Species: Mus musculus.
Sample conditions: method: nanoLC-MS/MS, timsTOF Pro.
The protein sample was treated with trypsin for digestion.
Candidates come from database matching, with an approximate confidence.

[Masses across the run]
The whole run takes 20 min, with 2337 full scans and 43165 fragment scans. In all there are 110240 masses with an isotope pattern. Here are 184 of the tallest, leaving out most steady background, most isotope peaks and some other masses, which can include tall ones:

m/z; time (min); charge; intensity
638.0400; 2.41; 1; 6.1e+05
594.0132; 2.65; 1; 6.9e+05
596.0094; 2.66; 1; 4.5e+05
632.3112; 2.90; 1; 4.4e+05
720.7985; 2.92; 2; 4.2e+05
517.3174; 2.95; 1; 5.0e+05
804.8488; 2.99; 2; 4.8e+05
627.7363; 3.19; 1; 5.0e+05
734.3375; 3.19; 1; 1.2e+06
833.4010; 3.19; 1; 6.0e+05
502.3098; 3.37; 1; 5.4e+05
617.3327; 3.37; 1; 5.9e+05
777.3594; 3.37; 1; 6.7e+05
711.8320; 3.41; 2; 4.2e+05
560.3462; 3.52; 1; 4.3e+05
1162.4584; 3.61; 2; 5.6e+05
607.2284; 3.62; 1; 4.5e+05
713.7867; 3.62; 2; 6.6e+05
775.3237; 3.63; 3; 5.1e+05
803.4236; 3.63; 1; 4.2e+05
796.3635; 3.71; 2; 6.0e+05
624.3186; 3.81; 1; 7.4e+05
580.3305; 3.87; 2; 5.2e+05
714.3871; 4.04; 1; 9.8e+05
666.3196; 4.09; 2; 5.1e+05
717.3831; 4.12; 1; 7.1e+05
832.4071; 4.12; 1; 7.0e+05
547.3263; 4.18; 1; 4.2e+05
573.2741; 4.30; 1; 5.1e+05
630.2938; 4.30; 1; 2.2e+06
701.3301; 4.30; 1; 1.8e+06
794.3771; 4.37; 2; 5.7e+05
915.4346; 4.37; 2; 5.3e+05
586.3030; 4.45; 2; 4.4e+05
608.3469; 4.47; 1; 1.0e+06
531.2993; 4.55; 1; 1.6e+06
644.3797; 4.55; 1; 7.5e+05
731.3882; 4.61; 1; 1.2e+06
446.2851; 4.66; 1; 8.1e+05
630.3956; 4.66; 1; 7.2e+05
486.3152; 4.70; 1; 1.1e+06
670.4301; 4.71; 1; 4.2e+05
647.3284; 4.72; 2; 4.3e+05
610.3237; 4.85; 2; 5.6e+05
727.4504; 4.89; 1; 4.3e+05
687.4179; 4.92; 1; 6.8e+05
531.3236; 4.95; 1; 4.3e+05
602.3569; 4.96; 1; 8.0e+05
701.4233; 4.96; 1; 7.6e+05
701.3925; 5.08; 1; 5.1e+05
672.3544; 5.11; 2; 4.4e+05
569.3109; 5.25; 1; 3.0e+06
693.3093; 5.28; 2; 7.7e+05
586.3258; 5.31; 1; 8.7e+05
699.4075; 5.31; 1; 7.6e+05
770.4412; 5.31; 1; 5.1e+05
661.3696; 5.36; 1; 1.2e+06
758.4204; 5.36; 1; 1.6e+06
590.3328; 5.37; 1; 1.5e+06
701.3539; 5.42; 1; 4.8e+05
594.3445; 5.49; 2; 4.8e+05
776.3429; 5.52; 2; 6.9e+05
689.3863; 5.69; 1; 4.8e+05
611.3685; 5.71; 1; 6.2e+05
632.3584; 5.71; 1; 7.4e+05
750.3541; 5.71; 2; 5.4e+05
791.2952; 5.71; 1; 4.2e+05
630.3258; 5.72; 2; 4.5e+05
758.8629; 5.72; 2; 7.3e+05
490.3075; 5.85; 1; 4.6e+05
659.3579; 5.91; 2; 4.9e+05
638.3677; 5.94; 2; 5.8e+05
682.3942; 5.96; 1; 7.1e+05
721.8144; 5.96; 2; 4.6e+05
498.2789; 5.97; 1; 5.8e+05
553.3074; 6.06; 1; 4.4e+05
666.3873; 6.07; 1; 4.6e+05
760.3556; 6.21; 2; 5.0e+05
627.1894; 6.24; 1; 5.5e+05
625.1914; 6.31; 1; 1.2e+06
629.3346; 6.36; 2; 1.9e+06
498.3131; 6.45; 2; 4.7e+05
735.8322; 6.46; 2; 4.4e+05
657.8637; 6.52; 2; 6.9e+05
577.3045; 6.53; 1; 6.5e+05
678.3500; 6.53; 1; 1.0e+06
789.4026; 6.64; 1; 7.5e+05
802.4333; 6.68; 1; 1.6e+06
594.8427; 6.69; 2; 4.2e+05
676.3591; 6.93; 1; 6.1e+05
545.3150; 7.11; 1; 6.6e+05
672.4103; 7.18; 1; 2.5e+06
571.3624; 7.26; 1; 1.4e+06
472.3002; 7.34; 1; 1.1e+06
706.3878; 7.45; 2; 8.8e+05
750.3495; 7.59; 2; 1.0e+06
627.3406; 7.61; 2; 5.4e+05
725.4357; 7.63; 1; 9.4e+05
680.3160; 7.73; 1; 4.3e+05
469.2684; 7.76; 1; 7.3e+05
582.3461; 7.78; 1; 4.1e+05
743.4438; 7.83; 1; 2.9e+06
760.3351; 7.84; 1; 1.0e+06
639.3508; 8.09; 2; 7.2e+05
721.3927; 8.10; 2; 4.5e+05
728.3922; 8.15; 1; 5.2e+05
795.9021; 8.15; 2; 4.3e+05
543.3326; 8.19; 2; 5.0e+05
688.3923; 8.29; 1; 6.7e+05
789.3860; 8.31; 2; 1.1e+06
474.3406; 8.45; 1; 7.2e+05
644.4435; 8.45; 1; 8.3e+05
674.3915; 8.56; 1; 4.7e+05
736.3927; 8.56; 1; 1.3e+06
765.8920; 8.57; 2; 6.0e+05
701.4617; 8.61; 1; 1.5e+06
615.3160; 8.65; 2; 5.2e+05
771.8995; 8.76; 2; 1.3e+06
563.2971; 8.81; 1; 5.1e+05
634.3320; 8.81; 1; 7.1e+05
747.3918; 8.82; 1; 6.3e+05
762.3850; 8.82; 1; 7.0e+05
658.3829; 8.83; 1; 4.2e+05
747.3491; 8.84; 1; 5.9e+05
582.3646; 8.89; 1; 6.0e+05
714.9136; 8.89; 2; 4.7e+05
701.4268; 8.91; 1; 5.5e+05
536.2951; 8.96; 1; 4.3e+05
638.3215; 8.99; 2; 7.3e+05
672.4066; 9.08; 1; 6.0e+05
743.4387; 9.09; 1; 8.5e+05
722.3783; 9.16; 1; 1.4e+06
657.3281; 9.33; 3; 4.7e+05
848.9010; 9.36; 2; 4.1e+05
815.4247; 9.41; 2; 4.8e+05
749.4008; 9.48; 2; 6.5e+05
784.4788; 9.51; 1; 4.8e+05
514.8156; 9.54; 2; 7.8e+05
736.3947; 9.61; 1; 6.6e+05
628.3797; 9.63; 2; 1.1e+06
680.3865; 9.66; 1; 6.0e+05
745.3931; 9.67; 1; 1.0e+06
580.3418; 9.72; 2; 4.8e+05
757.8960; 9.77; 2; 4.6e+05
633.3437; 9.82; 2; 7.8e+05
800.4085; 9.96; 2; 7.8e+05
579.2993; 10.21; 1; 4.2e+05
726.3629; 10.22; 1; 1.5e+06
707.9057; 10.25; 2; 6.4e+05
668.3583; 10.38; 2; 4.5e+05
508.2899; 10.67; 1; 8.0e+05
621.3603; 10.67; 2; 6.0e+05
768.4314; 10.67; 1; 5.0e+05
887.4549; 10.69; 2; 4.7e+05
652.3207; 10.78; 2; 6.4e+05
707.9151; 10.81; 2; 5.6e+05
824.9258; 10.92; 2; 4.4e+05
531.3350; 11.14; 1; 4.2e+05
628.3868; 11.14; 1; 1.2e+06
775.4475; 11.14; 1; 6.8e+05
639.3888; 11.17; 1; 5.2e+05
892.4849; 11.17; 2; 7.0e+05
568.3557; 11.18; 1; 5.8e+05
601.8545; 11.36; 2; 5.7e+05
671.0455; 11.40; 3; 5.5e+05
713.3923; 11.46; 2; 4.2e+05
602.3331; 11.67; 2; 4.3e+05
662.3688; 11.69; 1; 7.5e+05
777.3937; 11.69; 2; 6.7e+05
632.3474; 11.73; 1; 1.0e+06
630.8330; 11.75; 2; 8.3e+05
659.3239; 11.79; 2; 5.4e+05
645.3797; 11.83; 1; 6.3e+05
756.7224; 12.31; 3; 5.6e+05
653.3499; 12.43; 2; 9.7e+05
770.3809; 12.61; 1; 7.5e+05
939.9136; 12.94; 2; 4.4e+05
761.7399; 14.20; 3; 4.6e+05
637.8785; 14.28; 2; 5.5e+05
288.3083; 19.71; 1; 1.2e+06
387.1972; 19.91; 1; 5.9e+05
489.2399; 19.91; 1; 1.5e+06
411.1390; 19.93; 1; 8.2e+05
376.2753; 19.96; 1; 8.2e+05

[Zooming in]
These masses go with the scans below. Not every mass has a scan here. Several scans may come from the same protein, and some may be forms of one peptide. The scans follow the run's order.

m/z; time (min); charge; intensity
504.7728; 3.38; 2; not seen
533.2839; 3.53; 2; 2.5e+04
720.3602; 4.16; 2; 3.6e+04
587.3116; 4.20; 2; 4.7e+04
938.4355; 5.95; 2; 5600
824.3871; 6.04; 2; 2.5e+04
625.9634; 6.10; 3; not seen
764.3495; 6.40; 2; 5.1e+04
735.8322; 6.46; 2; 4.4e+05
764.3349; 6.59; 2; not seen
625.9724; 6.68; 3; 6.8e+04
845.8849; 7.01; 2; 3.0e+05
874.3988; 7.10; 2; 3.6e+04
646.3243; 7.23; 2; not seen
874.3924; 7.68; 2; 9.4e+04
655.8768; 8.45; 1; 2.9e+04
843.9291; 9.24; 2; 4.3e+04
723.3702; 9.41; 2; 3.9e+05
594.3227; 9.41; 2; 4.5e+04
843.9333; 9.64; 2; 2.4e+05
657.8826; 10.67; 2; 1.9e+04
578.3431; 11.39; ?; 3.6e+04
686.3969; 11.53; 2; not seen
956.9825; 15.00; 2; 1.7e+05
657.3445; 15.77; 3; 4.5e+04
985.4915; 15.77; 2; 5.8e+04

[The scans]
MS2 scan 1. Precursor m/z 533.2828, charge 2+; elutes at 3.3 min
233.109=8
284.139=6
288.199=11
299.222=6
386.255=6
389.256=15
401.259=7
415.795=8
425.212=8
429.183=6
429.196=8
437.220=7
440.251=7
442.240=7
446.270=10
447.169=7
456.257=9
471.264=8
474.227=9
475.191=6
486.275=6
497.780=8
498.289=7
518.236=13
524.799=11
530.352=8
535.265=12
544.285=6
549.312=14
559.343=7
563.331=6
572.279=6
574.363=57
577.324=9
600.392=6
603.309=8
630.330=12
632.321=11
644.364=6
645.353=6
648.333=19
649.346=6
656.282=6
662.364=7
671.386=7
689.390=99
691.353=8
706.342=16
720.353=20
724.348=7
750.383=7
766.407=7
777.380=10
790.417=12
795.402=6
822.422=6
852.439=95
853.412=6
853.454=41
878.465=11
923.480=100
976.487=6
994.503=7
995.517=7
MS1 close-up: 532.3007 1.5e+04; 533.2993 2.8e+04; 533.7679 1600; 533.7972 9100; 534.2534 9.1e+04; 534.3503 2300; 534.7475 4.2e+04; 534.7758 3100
Peaks accounted for: 574.363 -> y4, 689.390 -> y5, 852.439 -> y6, 923.480 -> y7, 994.503 -> y8, 790.417 -> b7
Candidates, best first:
1) AAAYDK(+57.02)LEK | tentative
2) AAAYDKLE(+57.02)K | doubtful
3) AAAYD(+57.02)KLEK | doubtful
Same sequence; the site is what is uncertain.

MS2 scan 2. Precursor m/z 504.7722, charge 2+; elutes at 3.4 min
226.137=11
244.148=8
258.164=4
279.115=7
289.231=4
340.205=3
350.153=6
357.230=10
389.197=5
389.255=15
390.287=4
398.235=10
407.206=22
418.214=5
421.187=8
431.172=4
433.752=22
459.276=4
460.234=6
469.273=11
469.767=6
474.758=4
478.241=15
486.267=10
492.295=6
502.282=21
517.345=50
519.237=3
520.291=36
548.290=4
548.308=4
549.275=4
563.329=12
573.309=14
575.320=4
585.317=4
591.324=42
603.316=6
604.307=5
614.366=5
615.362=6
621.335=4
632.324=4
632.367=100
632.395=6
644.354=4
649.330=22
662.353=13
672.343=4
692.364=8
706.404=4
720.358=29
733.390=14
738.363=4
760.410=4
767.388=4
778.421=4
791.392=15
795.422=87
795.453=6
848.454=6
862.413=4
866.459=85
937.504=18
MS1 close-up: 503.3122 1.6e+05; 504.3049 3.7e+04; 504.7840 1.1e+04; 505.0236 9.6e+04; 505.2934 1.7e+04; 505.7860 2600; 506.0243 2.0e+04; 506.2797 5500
Peaks accounted for: 517.345 -> y4, 632.367 -> y5, 795.422 -> y6, 866.459 -> y7, 937.504 -> y8, 733.390 -> b7, 848.454 -> y7-18
Candidates, best first:
1) AAAYDKLEK | confident

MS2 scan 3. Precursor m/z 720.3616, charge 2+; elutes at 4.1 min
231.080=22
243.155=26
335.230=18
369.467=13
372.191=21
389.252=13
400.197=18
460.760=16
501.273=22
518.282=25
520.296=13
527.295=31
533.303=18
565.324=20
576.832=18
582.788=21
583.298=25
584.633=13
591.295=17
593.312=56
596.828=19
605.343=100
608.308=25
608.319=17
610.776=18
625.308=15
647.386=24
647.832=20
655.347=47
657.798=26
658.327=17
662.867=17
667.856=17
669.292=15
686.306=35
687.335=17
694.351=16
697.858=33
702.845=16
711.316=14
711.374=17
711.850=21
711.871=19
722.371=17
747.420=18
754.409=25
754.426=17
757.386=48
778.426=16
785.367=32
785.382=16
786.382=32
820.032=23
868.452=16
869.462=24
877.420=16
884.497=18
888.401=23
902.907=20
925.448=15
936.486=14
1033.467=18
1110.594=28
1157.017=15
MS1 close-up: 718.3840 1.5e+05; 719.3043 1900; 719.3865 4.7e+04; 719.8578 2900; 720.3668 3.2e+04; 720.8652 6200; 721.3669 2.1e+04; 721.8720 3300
Peaks accounted for: 518.282 -> y4, 655.347 -> y5, 754.409 -> y6, 868.452 -> y7, 527.295 -> y8(2+), 1110.594 -> y9, 605.343 -> y10(2+), 686.306 -> b6, 785.382 -> b7, 582.788 -> b10(2+), 596.828 -> y10-17(2+), 669.292 -> b6-17, 1033.467 -> b9-18, 757.386 -> a7, 711.850 -> precursor-17(2+)
Candidates, best first:
1) DDVGK(+57.02)NVHELEK | leaning

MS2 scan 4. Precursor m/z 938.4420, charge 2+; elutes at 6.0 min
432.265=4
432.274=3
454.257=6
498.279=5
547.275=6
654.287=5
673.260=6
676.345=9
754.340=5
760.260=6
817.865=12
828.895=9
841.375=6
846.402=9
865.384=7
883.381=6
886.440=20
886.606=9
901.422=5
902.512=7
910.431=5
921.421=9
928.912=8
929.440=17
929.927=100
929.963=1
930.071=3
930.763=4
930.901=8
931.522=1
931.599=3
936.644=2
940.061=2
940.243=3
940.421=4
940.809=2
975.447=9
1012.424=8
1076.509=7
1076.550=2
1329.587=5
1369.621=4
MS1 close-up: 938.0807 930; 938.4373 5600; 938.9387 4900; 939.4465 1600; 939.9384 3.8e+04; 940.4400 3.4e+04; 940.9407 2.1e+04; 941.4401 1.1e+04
Peaks accounted for: 432.265 -> y3, 547.275 -> y4, 1076.509 -> y8, 817.865 -> y12(2+), 901.422 -> b7, 1329.587 -> b10, 865.384 -> b13(2+), 654.287 -> b5-17, 883.381 -> b7-18, 1012.424 -> b8-18, 929.440 -> precursor-18(2+), 929.927 -> precursor-17(2+)
Candidates, best first:
1) QLHEYETELE(+57.02)DERK | doubtful
2) QLHEYETE(+57.02)LEDERK | doubtful
Same sequence; the site is what is uncertain.

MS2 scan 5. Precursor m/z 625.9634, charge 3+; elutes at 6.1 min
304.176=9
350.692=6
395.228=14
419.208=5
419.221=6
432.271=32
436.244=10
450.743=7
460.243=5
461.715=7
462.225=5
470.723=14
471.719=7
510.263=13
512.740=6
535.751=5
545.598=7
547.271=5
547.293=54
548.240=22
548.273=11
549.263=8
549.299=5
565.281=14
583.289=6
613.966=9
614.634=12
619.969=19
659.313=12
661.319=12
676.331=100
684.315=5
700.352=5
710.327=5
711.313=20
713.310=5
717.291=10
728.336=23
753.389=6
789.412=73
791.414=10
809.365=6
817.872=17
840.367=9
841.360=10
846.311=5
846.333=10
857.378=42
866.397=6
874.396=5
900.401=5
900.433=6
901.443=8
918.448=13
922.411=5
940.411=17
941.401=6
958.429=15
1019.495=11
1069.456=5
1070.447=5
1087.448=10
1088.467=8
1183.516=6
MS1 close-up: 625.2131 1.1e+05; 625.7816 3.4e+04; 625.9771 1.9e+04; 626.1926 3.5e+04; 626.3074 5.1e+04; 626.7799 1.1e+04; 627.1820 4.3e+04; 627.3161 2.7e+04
Peaks accounted for: 547.293 -> y4, 676.331 -> y5, 789.412 -> y6, 918.448 -> y7, 1019.495 -> y8, 510.263 -> y8(2+), 817.872 -> y12(2+), 874.396 -> y13(2+), 565.281 -> b4, 728.336 -> b5, 857.378 -> b6, 958.429 -> b7, 1087.448 -> b8, 900.433 -> y7-18, 901.443 -> y7-17, 809.365 -> y12-17(2+), 419.208 -> b3-17, 547.271 -> b4-18, 548.240 -> b4-17, 710.327 -> b5-18, 711.313 -> b5-17, 840.367 -> b6-17, 940.411 -> b7-18, 941.401 -> b7-17, 1069.456 -> b8-18, 1070.447 -> b8-17, 1183.516 -> b9-17, 619.969 -> precursor-18(3+)
Candidates, best first:
1) QLH(+57.02)EYETELEDERK | tentative
2) (+57.02)-QLHEYETELEDERK | doubtful
3) QLHE(+57.02)YETELEDERK | doubtful
Same sequence; the site is what is uncertain.

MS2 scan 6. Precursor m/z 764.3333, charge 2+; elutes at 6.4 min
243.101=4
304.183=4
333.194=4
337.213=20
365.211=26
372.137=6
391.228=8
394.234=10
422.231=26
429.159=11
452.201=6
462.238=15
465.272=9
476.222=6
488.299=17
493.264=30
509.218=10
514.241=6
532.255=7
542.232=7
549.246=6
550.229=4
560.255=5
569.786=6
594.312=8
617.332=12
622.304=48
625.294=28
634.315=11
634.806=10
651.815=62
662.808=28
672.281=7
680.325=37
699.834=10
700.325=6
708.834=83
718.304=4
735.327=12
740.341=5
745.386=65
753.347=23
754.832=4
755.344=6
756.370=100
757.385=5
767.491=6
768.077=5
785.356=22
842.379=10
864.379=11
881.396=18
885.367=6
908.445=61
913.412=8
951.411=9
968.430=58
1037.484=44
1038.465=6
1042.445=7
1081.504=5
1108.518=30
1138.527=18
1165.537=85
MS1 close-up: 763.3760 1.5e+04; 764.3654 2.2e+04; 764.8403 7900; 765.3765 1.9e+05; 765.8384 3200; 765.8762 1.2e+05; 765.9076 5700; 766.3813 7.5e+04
Peaks accounted for: 625.294 -> y4, 753.347 -> y5, 881.396 -> y6, 968.430 -> y7, 1081.504 -> y8, 1138.527 -> y9, 735.327 -> y5-18, 864.379 -> y6-17, 951.411 -> y7-17, 532.255 -> y8-18(2+), 542.232 -> b5-18, 885.367 -> b8-18, 755.344 -> precursor-18(2+)
Candidates, best first:
1) EMEGLSQQYE(+57.02)EK | tentative
2) EMEGLSQQYEE(+57.02)K | doubtful
Same sequence; the site is what is uncertain.

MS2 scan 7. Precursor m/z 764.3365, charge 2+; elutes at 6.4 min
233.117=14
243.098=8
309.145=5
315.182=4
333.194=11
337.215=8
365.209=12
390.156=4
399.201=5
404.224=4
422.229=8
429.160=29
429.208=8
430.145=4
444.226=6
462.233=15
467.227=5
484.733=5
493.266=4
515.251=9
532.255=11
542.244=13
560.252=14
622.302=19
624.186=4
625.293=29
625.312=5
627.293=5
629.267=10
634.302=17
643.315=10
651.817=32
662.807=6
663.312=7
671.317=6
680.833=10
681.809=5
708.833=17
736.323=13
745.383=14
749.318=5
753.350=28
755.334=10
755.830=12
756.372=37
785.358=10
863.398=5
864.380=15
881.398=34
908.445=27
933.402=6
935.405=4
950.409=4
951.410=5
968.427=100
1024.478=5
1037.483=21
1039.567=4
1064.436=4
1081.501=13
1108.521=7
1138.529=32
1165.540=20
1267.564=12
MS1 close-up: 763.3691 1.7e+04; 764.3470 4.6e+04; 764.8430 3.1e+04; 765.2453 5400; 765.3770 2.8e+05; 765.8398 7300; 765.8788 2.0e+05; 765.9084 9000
Peaks accounted for: 625.293 -> y4, 753.350 -> y5, 881.398 -> y6, 968.427 -> y7, 1081.501 -> y8, 1138.529 -> y9, 1267.564 -> y10, 634.302 -> y10(2+), 736.323 -> y5-17, 863.398 -> y6-18, 864.380 -> y6-17, 950.409 -> y7-18, 951.410 -> y7-17, 532.255 -> y8-18(2+), 629.267 -> b6-18, 755.334 -> precursor-18(2+), 755.830 -> precursor-17(2+)
Candidates, best first:
1) EMEGLSQQYE(+57.02)EK | tentative
2) EMEGLSQQYEE(+57.02)K | doubtful
Same sequence; the site is what is uncertain.

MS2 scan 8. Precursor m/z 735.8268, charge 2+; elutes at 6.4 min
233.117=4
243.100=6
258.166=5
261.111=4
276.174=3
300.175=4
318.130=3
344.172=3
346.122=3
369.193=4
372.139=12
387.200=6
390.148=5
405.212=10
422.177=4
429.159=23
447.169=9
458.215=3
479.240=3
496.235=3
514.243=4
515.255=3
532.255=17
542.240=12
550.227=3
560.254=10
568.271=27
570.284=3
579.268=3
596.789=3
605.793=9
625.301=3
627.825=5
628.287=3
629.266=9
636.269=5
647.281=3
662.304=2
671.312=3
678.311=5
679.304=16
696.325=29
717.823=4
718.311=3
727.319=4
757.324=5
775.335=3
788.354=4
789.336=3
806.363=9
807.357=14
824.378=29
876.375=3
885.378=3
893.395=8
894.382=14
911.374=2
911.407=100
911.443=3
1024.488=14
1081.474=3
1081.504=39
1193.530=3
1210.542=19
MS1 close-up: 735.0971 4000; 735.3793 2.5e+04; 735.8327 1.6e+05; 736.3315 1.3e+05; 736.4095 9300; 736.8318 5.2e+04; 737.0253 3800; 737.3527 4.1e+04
Peaks accounted for: 568.271 -> y4, 696.325 -> y5, 824.378 -> y6, 911.407 -> y7, 1024.488 -> y8, 1081.504 -> y9, 1210.542 -> y10, 605.793 -> y10(2+), 671.312 -> y11(2+), 560.254 -> b5, 647.281 -> b6, 775.335 -> b7, 678.311 -> y5-18, 679.304 -> y5-17, 806.363 -> y6-18, 807.357 -> y6-17, 893.395 -> y7-18, 894.382 -> y7-17, 532.255 -> y9-18(2+), 1193.530 -> y10-17, 596.789 -> y10-18(2+), 662.304 -> y11-18(2+), 542.240 -> b5-18, 629.266 -> b6-18, 757.324 -> b7-18, 885.378 -> b8-18, 727.319 -> precursor-17(2+)
Candidates, best first:
1) EMEGLSQQYEEK | confident

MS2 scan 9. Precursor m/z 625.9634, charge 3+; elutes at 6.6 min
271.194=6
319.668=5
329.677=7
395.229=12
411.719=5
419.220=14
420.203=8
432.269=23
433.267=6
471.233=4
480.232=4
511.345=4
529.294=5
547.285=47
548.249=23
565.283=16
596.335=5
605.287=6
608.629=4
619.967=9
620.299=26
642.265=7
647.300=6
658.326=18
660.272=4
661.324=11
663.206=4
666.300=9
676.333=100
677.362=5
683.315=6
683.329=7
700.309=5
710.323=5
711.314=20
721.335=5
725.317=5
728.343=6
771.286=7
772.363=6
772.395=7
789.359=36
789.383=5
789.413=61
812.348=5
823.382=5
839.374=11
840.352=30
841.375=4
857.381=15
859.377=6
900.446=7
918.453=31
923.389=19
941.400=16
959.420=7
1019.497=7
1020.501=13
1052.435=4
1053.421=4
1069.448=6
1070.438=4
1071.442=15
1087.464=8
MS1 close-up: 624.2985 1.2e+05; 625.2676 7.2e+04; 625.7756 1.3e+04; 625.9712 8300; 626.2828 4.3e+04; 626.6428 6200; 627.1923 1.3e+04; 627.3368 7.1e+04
Peaks accounted for: 547.285 -> y4, 676.333 -> y5, 789.413 -> y6, 918.453 -> y7, 1019.497 -> y8, 789.359 -> y12(2+), 565.283 -> b4, 728.343 -> b5, 857.381 -> b6, 1087.464 -> b8, 658.326 -> y5-18, 772.395 -> y6-17, 900.446 -> y7-18, 647.300 -> y10-18(2+), 548.249 -> b4-17, 710.323 -> b5-18, 711.314 -> b5-17, 839.374 -> b6-18, 840.352 -> b6-17, 941.400 -> b7-17, 1069.448 -> b8-18, 1070.438 -> b8-17, 619.967 -> precursor-18(3+)
Candidates, best first:
1) (+57.02)-QLHEYETELEDERK | leaning

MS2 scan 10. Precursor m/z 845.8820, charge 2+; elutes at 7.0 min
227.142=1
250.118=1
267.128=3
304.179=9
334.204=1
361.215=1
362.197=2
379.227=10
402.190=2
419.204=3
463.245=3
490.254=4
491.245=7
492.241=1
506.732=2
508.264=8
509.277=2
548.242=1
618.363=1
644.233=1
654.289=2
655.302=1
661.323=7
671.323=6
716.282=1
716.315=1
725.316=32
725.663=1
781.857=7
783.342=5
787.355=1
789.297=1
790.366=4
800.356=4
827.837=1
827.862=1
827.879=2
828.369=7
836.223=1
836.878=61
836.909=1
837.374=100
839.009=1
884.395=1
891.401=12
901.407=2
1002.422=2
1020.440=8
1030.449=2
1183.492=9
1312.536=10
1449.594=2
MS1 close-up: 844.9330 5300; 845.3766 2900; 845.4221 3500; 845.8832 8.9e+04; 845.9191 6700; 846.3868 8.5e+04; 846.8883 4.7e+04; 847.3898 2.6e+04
Peaks accounted for: 548.242 -> y4, 661.323 -> y5, 790.366 -> y6, 891.401 -> y7, 1020.440 -> y8, 1183.492 -> y9, 1312.536 -> y10, 1449.594 -> y11, 725.316 -> y11(2+), 781.857 -> y12(2+), 671.323 -> b5, 800.356 -> b6, 901.407 -> b7, 1030.449 -> b8, 1002.422 -> y8-18, 716.315 -> y11-18(2+), 654.289 -> b5-17, 783.342 -> b6-17, 884.395 -> b7-17, 506.732 -> b8-18(2+), 836.878 -> precursor-18(2+), 837.374 -> precursor-17(2+)
Candidates, best first:
1) QLHEYETELEDER | confident

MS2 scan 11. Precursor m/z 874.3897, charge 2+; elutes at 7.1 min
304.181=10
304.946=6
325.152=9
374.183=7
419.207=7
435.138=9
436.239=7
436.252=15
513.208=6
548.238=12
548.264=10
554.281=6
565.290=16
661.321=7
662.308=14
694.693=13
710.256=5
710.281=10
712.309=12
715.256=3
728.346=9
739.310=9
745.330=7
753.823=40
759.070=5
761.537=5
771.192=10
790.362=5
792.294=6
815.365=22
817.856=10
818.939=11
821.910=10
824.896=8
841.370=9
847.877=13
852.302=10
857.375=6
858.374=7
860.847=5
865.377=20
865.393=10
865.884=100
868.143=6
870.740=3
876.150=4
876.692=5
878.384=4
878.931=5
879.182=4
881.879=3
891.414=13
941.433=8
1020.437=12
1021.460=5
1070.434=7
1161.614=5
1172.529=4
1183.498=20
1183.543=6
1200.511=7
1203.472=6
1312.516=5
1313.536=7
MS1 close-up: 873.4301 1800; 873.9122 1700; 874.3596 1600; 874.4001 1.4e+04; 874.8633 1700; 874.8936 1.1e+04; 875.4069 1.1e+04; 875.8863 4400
Relative to scan 10, the neutral mass is about 57.02 Da heavier. Recurring here: scan 10's y4, y5, y6, y7, y8 and y9. Moved by the same mass, divided by the ion's charge: scan 10's b5 to 728.346, b6 to 857.375, y11(2+) to 753.823.
Peaks accounted for: 548.238 -> y4, 661.321 -> y5, 790.362 -> y6, 891.414 -> y7, 1020.437 -> y8, 1183.498 -> y9, 753.823 -> y11(2+), 436.239 -> b3, 728.346 -> b5, 857.375 -> b6, 419.207 -> b3-17, 1070.434 -> b8-17, 1183.543 -> b9-17, 865.393 -> precursor-18(2+), 865.884 -> precursor-17(2+)
Candidates, best first:
1) QLH(+57.02)EYETELEDER | leaning

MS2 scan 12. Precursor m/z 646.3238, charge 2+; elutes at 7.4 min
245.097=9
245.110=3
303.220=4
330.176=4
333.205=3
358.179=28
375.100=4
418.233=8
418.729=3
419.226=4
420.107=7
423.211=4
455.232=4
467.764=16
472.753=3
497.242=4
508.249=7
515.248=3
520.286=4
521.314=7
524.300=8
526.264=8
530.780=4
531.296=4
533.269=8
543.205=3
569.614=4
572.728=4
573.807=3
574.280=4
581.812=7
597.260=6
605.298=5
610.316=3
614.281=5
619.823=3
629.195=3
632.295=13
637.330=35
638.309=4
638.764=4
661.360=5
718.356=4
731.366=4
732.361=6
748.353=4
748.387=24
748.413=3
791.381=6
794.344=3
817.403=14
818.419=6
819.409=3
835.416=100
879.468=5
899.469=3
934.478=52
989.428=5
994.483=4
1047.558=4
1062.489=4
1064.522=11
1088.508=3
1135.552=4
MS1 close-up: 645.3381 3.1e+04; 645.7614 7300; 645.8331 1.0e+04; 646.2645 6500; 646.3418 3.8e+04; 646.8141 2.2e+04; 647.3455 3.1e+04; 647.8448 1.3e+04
Peaks accounted for: 418.233 -> y4, 661.360 -> y6, 748.387 -> y7, 835.416 -> y8, 934.478 -> y9, 1047.558 -> y10, 581.812 -> y11(2+), 989.428 -> b9, 1088.508 -> b10, 515.248 -> y5-18, 731.366 -> y7-17, 817.403 -> y8-18
Candidates, best first:
1) EDLVSSKDDVGK | confident

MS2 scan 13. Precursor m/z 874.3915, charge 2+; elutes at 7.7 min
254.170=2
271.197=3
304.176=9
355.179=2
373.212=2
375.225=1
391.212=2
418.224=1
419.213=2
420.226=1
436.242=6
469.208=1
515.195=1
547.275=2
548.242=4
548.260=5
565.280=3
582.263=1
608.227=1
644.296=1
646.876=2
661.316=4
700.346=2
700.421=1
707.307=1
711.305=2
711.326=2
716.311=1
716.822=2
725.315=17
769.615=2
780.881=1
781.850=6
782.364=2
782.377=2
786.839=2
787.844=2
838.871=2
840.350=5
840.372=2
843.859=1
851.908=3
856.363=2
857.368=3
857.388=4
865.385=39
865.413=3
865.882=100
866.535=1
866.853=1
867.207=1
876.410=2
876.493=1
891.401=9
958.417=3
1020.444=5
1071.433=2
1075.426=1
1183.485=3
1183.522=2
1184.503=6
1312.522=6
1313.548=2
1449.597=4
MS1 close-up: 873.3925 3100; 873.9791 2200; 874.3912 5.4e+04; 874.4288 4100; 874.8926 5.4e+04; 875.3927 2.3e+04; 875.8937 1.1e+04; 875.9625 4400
Compared with scan 10, the neutral mass is about 57.02 Da heavier. The peaks in common include that scan's y4, y5, y7, y8, y11, y11(2+) and y12(2+). Shifted by that mass: scan 10's b6 to 857.388, b7 to 958.417.
Peaks accounted for: 548.242 -> y4, 661.316 -> y5, 891.401 -> y7, 1020.444 -> y8, 1183.522 -> y9, 1449.597 -> y11, 725.315 -> y11(2+), 781.850 -> y12(2+), 565.280 -> b4, 857.388 -> b6, 958.417 -> b7, 644.296 -> y5-17, 716.311 -> y11-18(2+), 418.224 -> b3-18, 711.305 -> b5-17, 840.350 -> b6-17, 865.385 -> precursor-18(2+), 865.882 -> precursor-17(2+)
Candidates, best first:
1) (+57.02)-QLHEYETELEDER | fairly confident

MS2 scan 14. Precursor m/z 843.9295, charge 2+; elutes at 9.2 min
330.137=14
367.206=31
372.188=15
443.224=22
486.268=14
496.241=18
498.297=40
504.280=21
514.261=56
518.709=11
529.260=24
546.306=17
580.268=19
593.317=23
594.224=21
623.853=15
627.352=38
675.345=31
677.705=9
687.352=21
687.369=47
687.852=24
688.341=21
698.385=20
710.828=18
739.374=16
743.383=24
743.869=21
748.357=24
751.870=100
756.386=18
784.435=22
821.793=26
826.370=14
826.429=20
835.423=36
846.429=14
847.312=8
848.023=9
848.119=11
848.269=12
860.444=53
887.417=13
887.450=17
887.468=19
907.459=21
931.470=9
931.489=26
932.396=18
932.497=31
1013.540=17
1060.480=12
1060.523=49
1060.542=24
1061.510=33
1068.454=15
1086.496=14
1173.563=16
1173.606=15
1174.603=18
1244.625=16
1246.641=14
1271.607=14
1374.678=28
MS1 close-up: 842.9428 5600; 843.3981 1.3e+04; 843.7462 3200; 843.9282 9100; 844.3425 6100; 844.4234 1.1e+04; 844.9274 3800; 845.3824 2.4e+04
Peaks accounted for: 860.444 -> y6, 931.489 -> y7, 1060.523 -> y8, 1173.606 -> y9, 1244.625 -> y10, 687.352 -> y11(2+), 751.870 -> y12(2+), 514.261 -> b5, 756.386 -> b7, 529.260 -> y4-17, 496.241 -> b5-18, 748.357 -> b13-17(2+), 835.423 -> precursor-17(2+), 687.852 -> y11(2+) M+1, 1174.603 -> y9 M+1
Candidates, best first:
1) ALEEALEAKE(+57.02)ELER | doubtful
2) ALEEALEAKEE(+57.02)LER | doubtful
3) ALEEALEAK(+57.02)EELER | doubtful
4) ALEEALEAKEELE(+57.02)R | doubtful
Same sequence; the site is what is uncertain.

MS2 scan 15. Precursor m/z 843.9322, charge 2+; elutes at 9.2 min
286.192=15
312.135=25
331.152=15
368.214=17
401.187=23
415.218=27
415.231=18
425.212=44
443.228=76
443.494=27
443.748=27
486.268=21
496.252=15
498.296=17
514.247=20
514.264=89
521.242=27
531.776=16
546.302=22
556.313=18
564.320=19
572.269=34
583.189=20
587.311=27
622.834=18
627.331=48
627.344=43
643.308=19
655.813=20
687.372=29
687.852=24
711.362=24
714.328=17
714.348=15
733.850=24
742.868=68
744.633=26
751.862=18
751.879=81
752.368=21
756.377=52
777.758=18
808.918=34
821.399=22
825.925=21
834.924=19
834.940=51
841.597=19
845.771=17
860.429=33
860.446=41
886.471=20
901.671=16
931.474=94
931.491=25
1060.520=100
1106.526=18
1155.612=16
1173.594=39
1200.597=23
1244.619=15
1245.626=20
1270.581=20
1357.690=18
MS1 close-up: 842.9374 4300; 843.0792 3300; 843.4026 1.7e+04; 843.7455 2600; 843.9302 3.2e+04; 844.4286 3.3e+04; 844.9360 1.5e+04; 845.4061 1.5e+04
Peaks accounted for: 860.446 -> y6, 931.491 -> y7, 1060.520 -> y8, 1173.594 -> y9, 587.311 -> y9(2+), 622.834 -> y10(2+), 751.862 -> y12(2+), 514.247 -> b5, 627.331 -> b6, 756.377 -> b7, 714.348 -> y5-18, 1155.612 -> y9-18, 742.868 -> y12-18(2+), 834.924 -> precursor-18(2+), 752.368 -> y12(2+) M+1
Candidates, best first:
1) ALEEALEAKE(+57.02)ELER | doubtful
2) ALEEALEAKEE(+57.02)LER | doubtful
3) ALEEALEAKEELE(+57.02)R | doubtful
4) ALEEALEAK(+57.02)EELER | doubtful
Same sequence; the site is what is uncertain.

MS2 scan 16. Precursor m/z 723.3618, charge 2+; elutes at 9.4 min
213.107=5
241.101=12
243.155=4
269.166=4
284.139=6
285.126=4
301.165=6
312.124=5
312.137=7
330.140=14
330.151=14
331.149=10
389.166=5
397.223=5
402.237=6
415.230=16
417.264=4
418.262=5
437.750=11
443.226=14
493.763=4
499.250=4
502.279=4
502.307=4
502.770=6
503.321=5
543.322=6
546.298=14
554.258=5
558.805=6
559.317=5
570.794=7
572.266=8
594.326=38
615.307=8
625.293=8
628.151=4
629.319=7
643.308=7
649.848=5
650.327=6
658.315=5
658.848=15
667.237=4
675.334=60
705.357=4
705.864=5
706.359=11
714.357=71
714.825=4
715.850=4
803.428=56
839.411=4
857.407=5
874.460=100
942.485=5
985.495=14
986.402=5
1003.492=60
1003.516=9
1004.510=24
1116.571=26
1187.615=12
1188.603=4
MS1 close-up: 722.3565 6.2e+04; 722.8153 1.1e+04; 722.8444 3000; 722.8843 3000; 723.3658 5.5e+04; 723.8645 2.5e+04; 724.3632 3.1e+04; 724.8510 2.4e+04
Peaks accounted for: 546.298 -> y4, 675.334 -> y5, 803.428 -> y6, 874.460 -> y7, 1003.516 -> y8, 1116.571 -> y9, 558.805 -> y9(2+), 1187.615 -> y10, 594.326 -> y10(2+), 658.848 -> y11(2+), 443.226 -> b4, 572.266 -> b5, 643.308 -> b6, 658.315 -> y5-17, 985.495 -> y8-18, 649.848 -> y11-18(2+), 650.327 -> y11-17(2+), 312.124 -> b3-18, 554.258 -> b5-18, 625.293 -> b6-18, 615.307 -> a6, 714.357 -> precursor-18(2+)
Candidates, best first:
1) EEALEAKEELER | confident

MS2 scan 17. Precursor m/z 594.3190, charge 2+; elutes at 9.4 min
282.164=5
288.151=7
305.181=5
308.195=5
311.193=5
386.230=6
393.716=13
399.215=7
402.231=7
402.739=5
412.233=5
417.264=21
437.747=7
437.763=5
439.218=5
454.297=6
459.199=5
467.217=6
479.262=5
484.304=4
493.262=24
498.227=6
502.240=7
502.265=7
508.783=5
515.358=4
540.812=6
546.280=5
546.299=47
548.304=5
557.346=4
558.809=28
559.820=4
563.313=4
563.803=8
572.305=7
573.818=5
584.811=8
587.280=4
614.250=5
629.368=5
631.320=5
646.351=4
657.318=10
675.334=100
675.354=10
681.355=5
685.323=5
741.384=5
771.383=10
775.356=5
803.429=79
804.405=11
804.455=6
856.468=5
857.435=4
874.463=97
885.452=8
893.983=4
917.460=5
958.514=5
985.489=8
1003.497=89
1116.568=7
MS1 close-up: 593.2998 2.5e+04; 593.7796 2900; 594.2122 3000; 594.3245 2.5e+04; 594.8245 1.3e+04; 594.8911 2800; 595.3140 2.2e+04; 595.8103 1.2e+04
Compared with scan 16, the neutral mass is about 258.09 Da lighter. Recurring here: scan 16's y5, y6, y7, y8, y9 and y9(2+).
Peaks accounted for: 546.280 -> y4, 675.334 -> y5, 803.429 -> y6, 874.463 -> y7, 1003.497 -> y8, 502.265 -> y8(2+), 1116.568 -> y9, 558.809 -> y9(2+), 771.383 -> b7, 657.318 -> y5-18, 856.468 -> y7-18, 857.435 -> y7-17, 985.489 -> y8-18
Candidates, best first:
1) ALEAKEELER | confident

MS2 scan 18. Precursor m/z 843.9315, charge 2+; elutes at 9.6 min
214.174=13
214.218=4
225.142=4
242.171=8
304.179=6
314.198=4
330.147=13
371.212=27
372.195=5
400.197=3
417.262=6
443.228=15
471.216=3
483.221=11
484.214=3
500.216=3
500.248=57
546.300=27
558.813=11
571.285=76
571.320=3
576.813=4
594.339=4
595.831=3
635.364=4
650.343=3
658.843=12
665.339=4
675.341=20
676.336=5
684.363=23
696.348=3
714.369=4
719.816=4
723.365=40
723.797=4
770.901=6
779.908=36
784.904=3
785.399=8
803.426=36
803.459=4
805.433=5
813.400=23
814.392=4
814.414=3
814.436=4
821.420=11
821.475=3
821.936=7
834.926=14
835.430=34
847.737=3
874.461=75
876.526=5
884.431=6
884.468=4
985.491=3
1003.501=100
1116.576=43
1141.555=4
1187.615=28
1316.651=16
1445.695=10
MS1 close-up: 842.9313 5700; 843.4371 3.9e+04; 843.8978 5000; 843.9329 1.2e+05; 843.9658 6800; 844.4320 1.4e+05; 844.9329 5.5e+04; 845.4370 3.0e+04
Compared with scan 16, this peptide measures about 241.14 Da heavier. The peaks in common include that scan's y5, y6, y7, y8, y9, y10 and y11(2+). Moved by the same mass: scan 16's b4 to 684.363 (b6 here), b5 to 813.400 (b7 here), b6 to 884.431 (b8 here).
Peaks accounted for: 675.341 -> y5, 803.426 -> y6, 874.461 -> y7, 1003.501 -> y8, 1116.576 -> y9, 1187.615 -> y10, 1316.651 -> y11, 658.843 -> y11(2+), 1445.695 -> y12, 723.365 -> y12(2+), 779.908 -> y13(2+), 684.363 -> b6, 813.400 -> b7, 884.431 -> b8, 1141.555 -> b10, 571.285 -> b10(2+), 985.491 -> y8-18, 770.901 -> y13-18(2+), 785.399 -> a7, 834.926 -> precursor-18(2+), 835.430 -> precursor-17(2+)
Candidates, best first:
1) (+57.02)-ALEEALEAKEELER | fairly confident

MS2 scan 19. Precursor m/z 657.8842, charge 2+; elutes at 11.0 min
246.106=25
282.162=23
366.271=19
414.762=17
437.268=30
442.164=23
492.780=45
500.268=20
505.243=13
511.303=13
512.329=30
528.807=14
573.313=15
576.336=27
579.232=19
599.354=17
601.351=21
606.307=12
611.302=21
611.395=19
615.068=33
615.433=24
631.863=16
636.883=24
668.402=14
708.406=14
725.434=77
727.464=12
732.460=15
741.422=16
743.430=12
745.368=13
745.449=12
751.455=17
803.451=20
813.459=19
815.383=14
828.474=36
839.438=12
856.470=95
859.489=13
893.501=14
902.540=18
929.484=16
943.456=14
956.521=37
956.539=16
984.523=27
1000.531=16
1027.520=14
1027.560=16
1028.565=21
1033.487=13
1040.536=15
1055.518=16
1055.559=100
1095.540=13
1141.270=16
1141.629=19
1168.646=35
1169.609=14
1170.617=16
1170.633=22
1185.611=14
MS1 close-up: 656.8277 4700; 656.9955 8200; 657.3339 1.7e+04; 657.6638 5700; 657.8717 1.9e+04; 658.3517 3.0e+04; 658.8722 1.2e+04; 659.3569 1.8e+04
Peaks accounted for: 803.451 -> y7, 601.351 -> y10(2+), 512.329 -> b4, 611.395 -> b5, 725.434 -> b6, 856.470 -> b7, 984.523 -> b8, 492.780 -> b8(2+), 1055.559 -> b9, 1168.646 -> b10, 573.313 -> y5-17, 1027.560 -> y9-18, 1028.565 -> y9-17, 708.406 -> b6-17, 839.438 -> b7-17, 956.539 -> a8
Candidates, best first:
1) LRLEVNMQALK | confident

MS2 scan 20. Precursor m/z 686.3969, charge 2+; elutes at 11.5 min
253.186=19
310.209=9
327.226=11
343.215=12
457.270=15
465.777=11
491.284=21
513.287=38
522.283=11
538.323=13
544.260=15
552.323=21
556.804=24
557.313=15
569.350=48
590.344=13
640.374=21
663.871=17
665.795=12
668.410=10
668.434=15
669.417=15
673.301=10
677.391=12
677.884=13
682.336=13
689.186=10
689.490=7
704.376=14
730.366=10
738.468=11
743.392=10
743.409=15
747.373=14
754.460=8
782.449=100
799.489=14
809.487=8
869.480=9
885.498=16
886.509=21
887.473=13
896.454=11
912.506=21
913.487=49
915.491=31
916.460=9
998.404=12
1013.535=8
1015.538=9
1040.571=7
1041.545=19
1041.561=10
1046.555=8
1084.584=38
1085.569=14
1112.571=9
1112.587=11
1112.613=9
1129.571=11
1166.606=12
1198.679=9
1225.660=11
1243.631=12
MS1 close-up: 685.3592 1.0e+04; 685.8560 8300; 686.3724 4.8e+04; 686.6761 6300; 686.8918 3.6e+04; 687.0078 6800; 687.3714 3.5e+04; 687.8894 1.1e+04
Peaks accounted for: 590.344 -> y5, 704.376 -> y6, 569.350 -> b4, 668.410 -> b5, 782.449 -> b6, 913.487 -> b7, 1041.545 -> b8, 1112.587 -> b9, 556.804 -> b9(2+), 1225.660 -> b10, 552.323 -> b4-17, 896.454 -> b7-17, 754.460 -> a6, 885.498 -> a7, 677.391 -> precursor-18(2+), 677.884 -> precursor-17(2+)
Candidates, best first:
1) (+57.02)-LRLEVNMQALK | tentative
2) LRLE(+57.02)VNMQALK | doubtful
Same sequence; the site is what is uncertain.

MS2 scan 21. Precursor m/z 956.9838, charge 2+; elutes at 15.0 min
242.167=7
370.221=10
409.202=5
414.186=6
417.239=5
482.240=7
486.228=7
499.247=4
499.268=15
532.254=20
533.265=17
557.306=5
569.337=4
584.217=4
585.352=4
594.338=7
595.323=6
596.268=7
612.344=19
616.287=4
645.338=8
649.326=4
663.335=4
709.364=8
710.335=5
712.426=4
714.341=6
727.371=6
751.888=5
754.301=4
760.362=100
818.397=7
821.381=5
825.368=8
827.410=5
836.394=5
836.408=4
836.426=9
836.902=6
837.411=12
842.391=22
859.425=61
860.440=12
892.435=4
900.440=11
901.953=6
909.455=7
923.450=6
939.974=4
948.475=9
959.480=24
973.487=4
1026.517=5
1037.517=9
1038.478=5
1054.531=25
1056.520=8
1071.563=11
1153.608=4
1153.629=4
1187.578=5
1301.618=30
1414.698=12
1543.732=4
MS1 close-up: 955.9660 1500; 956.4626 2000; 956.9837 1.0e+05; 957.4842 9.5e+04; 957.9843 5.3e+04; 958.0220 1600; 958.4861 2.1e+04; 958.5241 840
Peaks accounted for: 532.254 -> y4, 645.338 -> y5, 760.362 -> y6, 859.425 -> y7, 1071.563 -> y9, 1301.618 -> y11, 1414.698 -> y12, 1543.732 -> y13, 836.408 -> y14(2+), 900.440 -> y15(2+), 499.247 -> b4, 612.344 -> b5, 727.371 -> b6, 842.391 -> b7, 1054.531 -> b9, 1153.608 -> b10, 827.410 -> y14-18(2+), 709.364 -> b6-18, 710.335 -> b6-17, 825.368 -> b7-17, 1037.517 -> b9-17, 948.475 -> precursor-17(2+), 836.902 -> y14(2+) M+1, 837.411 -> y14(2+) M+2
Candidates, best first:
1) LQQELDDLVVDLDNQR | confident

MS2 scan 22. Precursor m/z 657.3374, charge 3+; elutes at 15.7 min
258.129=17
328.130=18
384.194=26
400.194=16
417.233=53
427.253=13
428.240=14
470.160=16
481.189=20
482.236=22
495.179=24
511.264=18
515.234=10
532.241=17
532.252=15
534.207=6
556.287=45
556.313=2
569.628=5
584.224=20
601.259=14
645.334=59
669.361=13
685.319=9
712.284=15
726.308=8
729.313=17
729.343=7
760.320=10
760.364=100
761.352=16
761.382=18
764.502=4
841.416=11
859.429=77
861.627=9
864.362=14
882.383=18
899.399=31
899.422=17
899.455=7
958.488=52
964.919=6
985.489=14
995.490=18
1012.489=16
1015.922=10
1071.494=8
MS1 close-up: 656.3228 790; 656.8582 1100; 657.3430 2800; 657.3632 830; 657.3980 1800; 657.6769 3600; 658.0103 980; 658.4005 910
Peaks accounted for: no assignments
Candidates, best first: not identified

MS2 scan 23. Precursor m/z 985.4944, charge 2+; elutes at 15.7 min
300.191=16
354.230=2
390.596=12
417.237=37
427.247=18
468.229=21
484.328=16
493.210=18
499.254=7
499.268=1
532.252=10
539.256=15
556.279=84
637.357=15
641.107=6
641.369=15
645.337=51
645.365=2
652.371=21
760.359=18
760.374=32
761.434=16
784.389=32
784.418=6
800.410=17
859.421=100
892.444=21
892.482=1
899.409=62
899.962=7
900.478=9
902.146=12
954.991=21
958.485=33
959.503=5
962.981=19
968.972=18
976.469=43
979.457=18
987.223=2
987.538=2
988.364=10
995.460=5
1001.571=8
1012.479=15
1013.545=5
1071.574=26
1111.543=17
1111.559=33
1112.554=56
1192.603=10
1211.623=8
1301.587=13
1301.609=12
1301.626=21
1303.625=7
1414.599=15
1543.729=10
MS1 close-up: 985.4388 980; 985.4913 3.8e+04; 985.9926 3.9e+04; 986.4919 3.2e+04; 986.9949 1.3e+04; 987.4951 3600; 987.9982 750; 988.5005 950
Compared with scan 21, this peptide measures about 57.02 Da heavier. The peaks in common include scan 21's y4, y5, y6, y7, y9, y11 and y13. Shifted by that mass: that scan's b4 to 556.279, b6 to 784.389, b7 to 899.409, b9 to 1111.559.
Peaks accounted for: 532.252 -> y4, 645.337 -> y5, 760.359 -> y6, 859.421 -> y7, 958.485 -> y8, 1071.574 -> y9, 1301.626 -> y11, 1543.729 -> y13, 556.279 -> b4, 784.389 -> b6, 899.409 -> b7, 1012.479 -> b8, 1111.559 -> b9, 539.256 -> b4-17, 995.460 -> b8-17, 1192.603 -> b10-18
Candidates, best first:
1) (+57.02)-LQQELDDLVVDLDNQR | leaning

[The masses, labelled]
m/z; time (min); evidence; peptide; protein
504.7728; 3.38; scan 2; AAAYDKLEK; Myh11
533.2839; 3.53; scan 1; AAAYDK(+57.02)LEK (only a guess); Myh11, if the peptide is right
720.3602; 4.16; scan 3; DDVGK(+57.02)NVHELEK (uncertain); Myh11 (or a close relative), if the peptide is right
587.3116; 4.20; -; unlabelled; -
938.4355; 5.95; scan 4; QLHEYETELE(+57.02)DERK (only a guess); Myh11, if the peptide is right
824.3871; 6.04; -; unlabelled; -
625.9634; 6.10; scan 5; QLH(+57.02)EYETELEDERK (uncertain); Myh11, if the peptide is right
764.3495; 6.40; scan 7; EMEGLSQQYE(+57.02)EK (only a guess); Myh11, if the peptide is right
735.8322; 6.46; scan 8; EMEGLSQQYEEK; Myh11
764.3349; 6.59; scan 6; EMEGLSQQYE(+57.02)EK (only a guess); Myh11, if the peptide is right
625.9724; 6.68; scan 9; (+57.02)-QLHEYETELEDERK (uncertain); Myh11, if the peptide is right
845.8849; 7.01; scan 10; QLHEYETELEDER; Myh11
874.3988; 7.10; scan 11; QLH(+57.02)EYETELEDER (uncertain); Myh11, if the peptide is right
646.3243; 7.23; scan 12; EDLVSSKDDVGK; Myh11
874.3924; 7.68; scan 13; (+57.02)-QLHEYETELEDER; Myh11
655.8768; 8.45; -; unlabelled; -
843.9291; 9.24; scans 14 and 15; ALEEALEAKE(+57.02)ELER (only a guess); Myh11, if the peptide is right
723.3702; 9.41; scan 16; EEALEAKEELER; Myh11
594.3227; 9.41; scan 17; ALEAKEELER; Myh11
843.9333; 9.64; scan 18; (+57.02)-ALEEALEAKEELER; Myh11
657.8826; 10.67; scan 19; LRLEVNMQALK; Myh11
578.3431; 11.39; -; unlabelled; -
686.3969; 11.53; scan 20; (+57.02)-LRLEVNMQALK (only a guess); Myh11, if the peptide is right
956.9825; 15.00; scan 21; LQQELDDLVVDLDNQR; Myh11
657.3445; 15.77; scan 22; unlabelled; -
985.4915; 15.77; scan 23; (+57.02)-LQQELDDLVVDLDNQR (uncertain); Myh11, if the peptide is right

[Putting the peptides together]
- Scans 2, 8, 10, 12, 13, 16, 17, 18, 19 and 21: 9 peptides of Myosin-11 (Myh11, O08638). These scans cover residues 1400-1420, 1425-1440, 1491-1504, 1514-1525, 1563-1573 and 1597-1609 of its 1972 residues. Scans 1, 3, 4, 5, 6, 7, 9, 11, 14, 15, 20 and 23 may belong here too.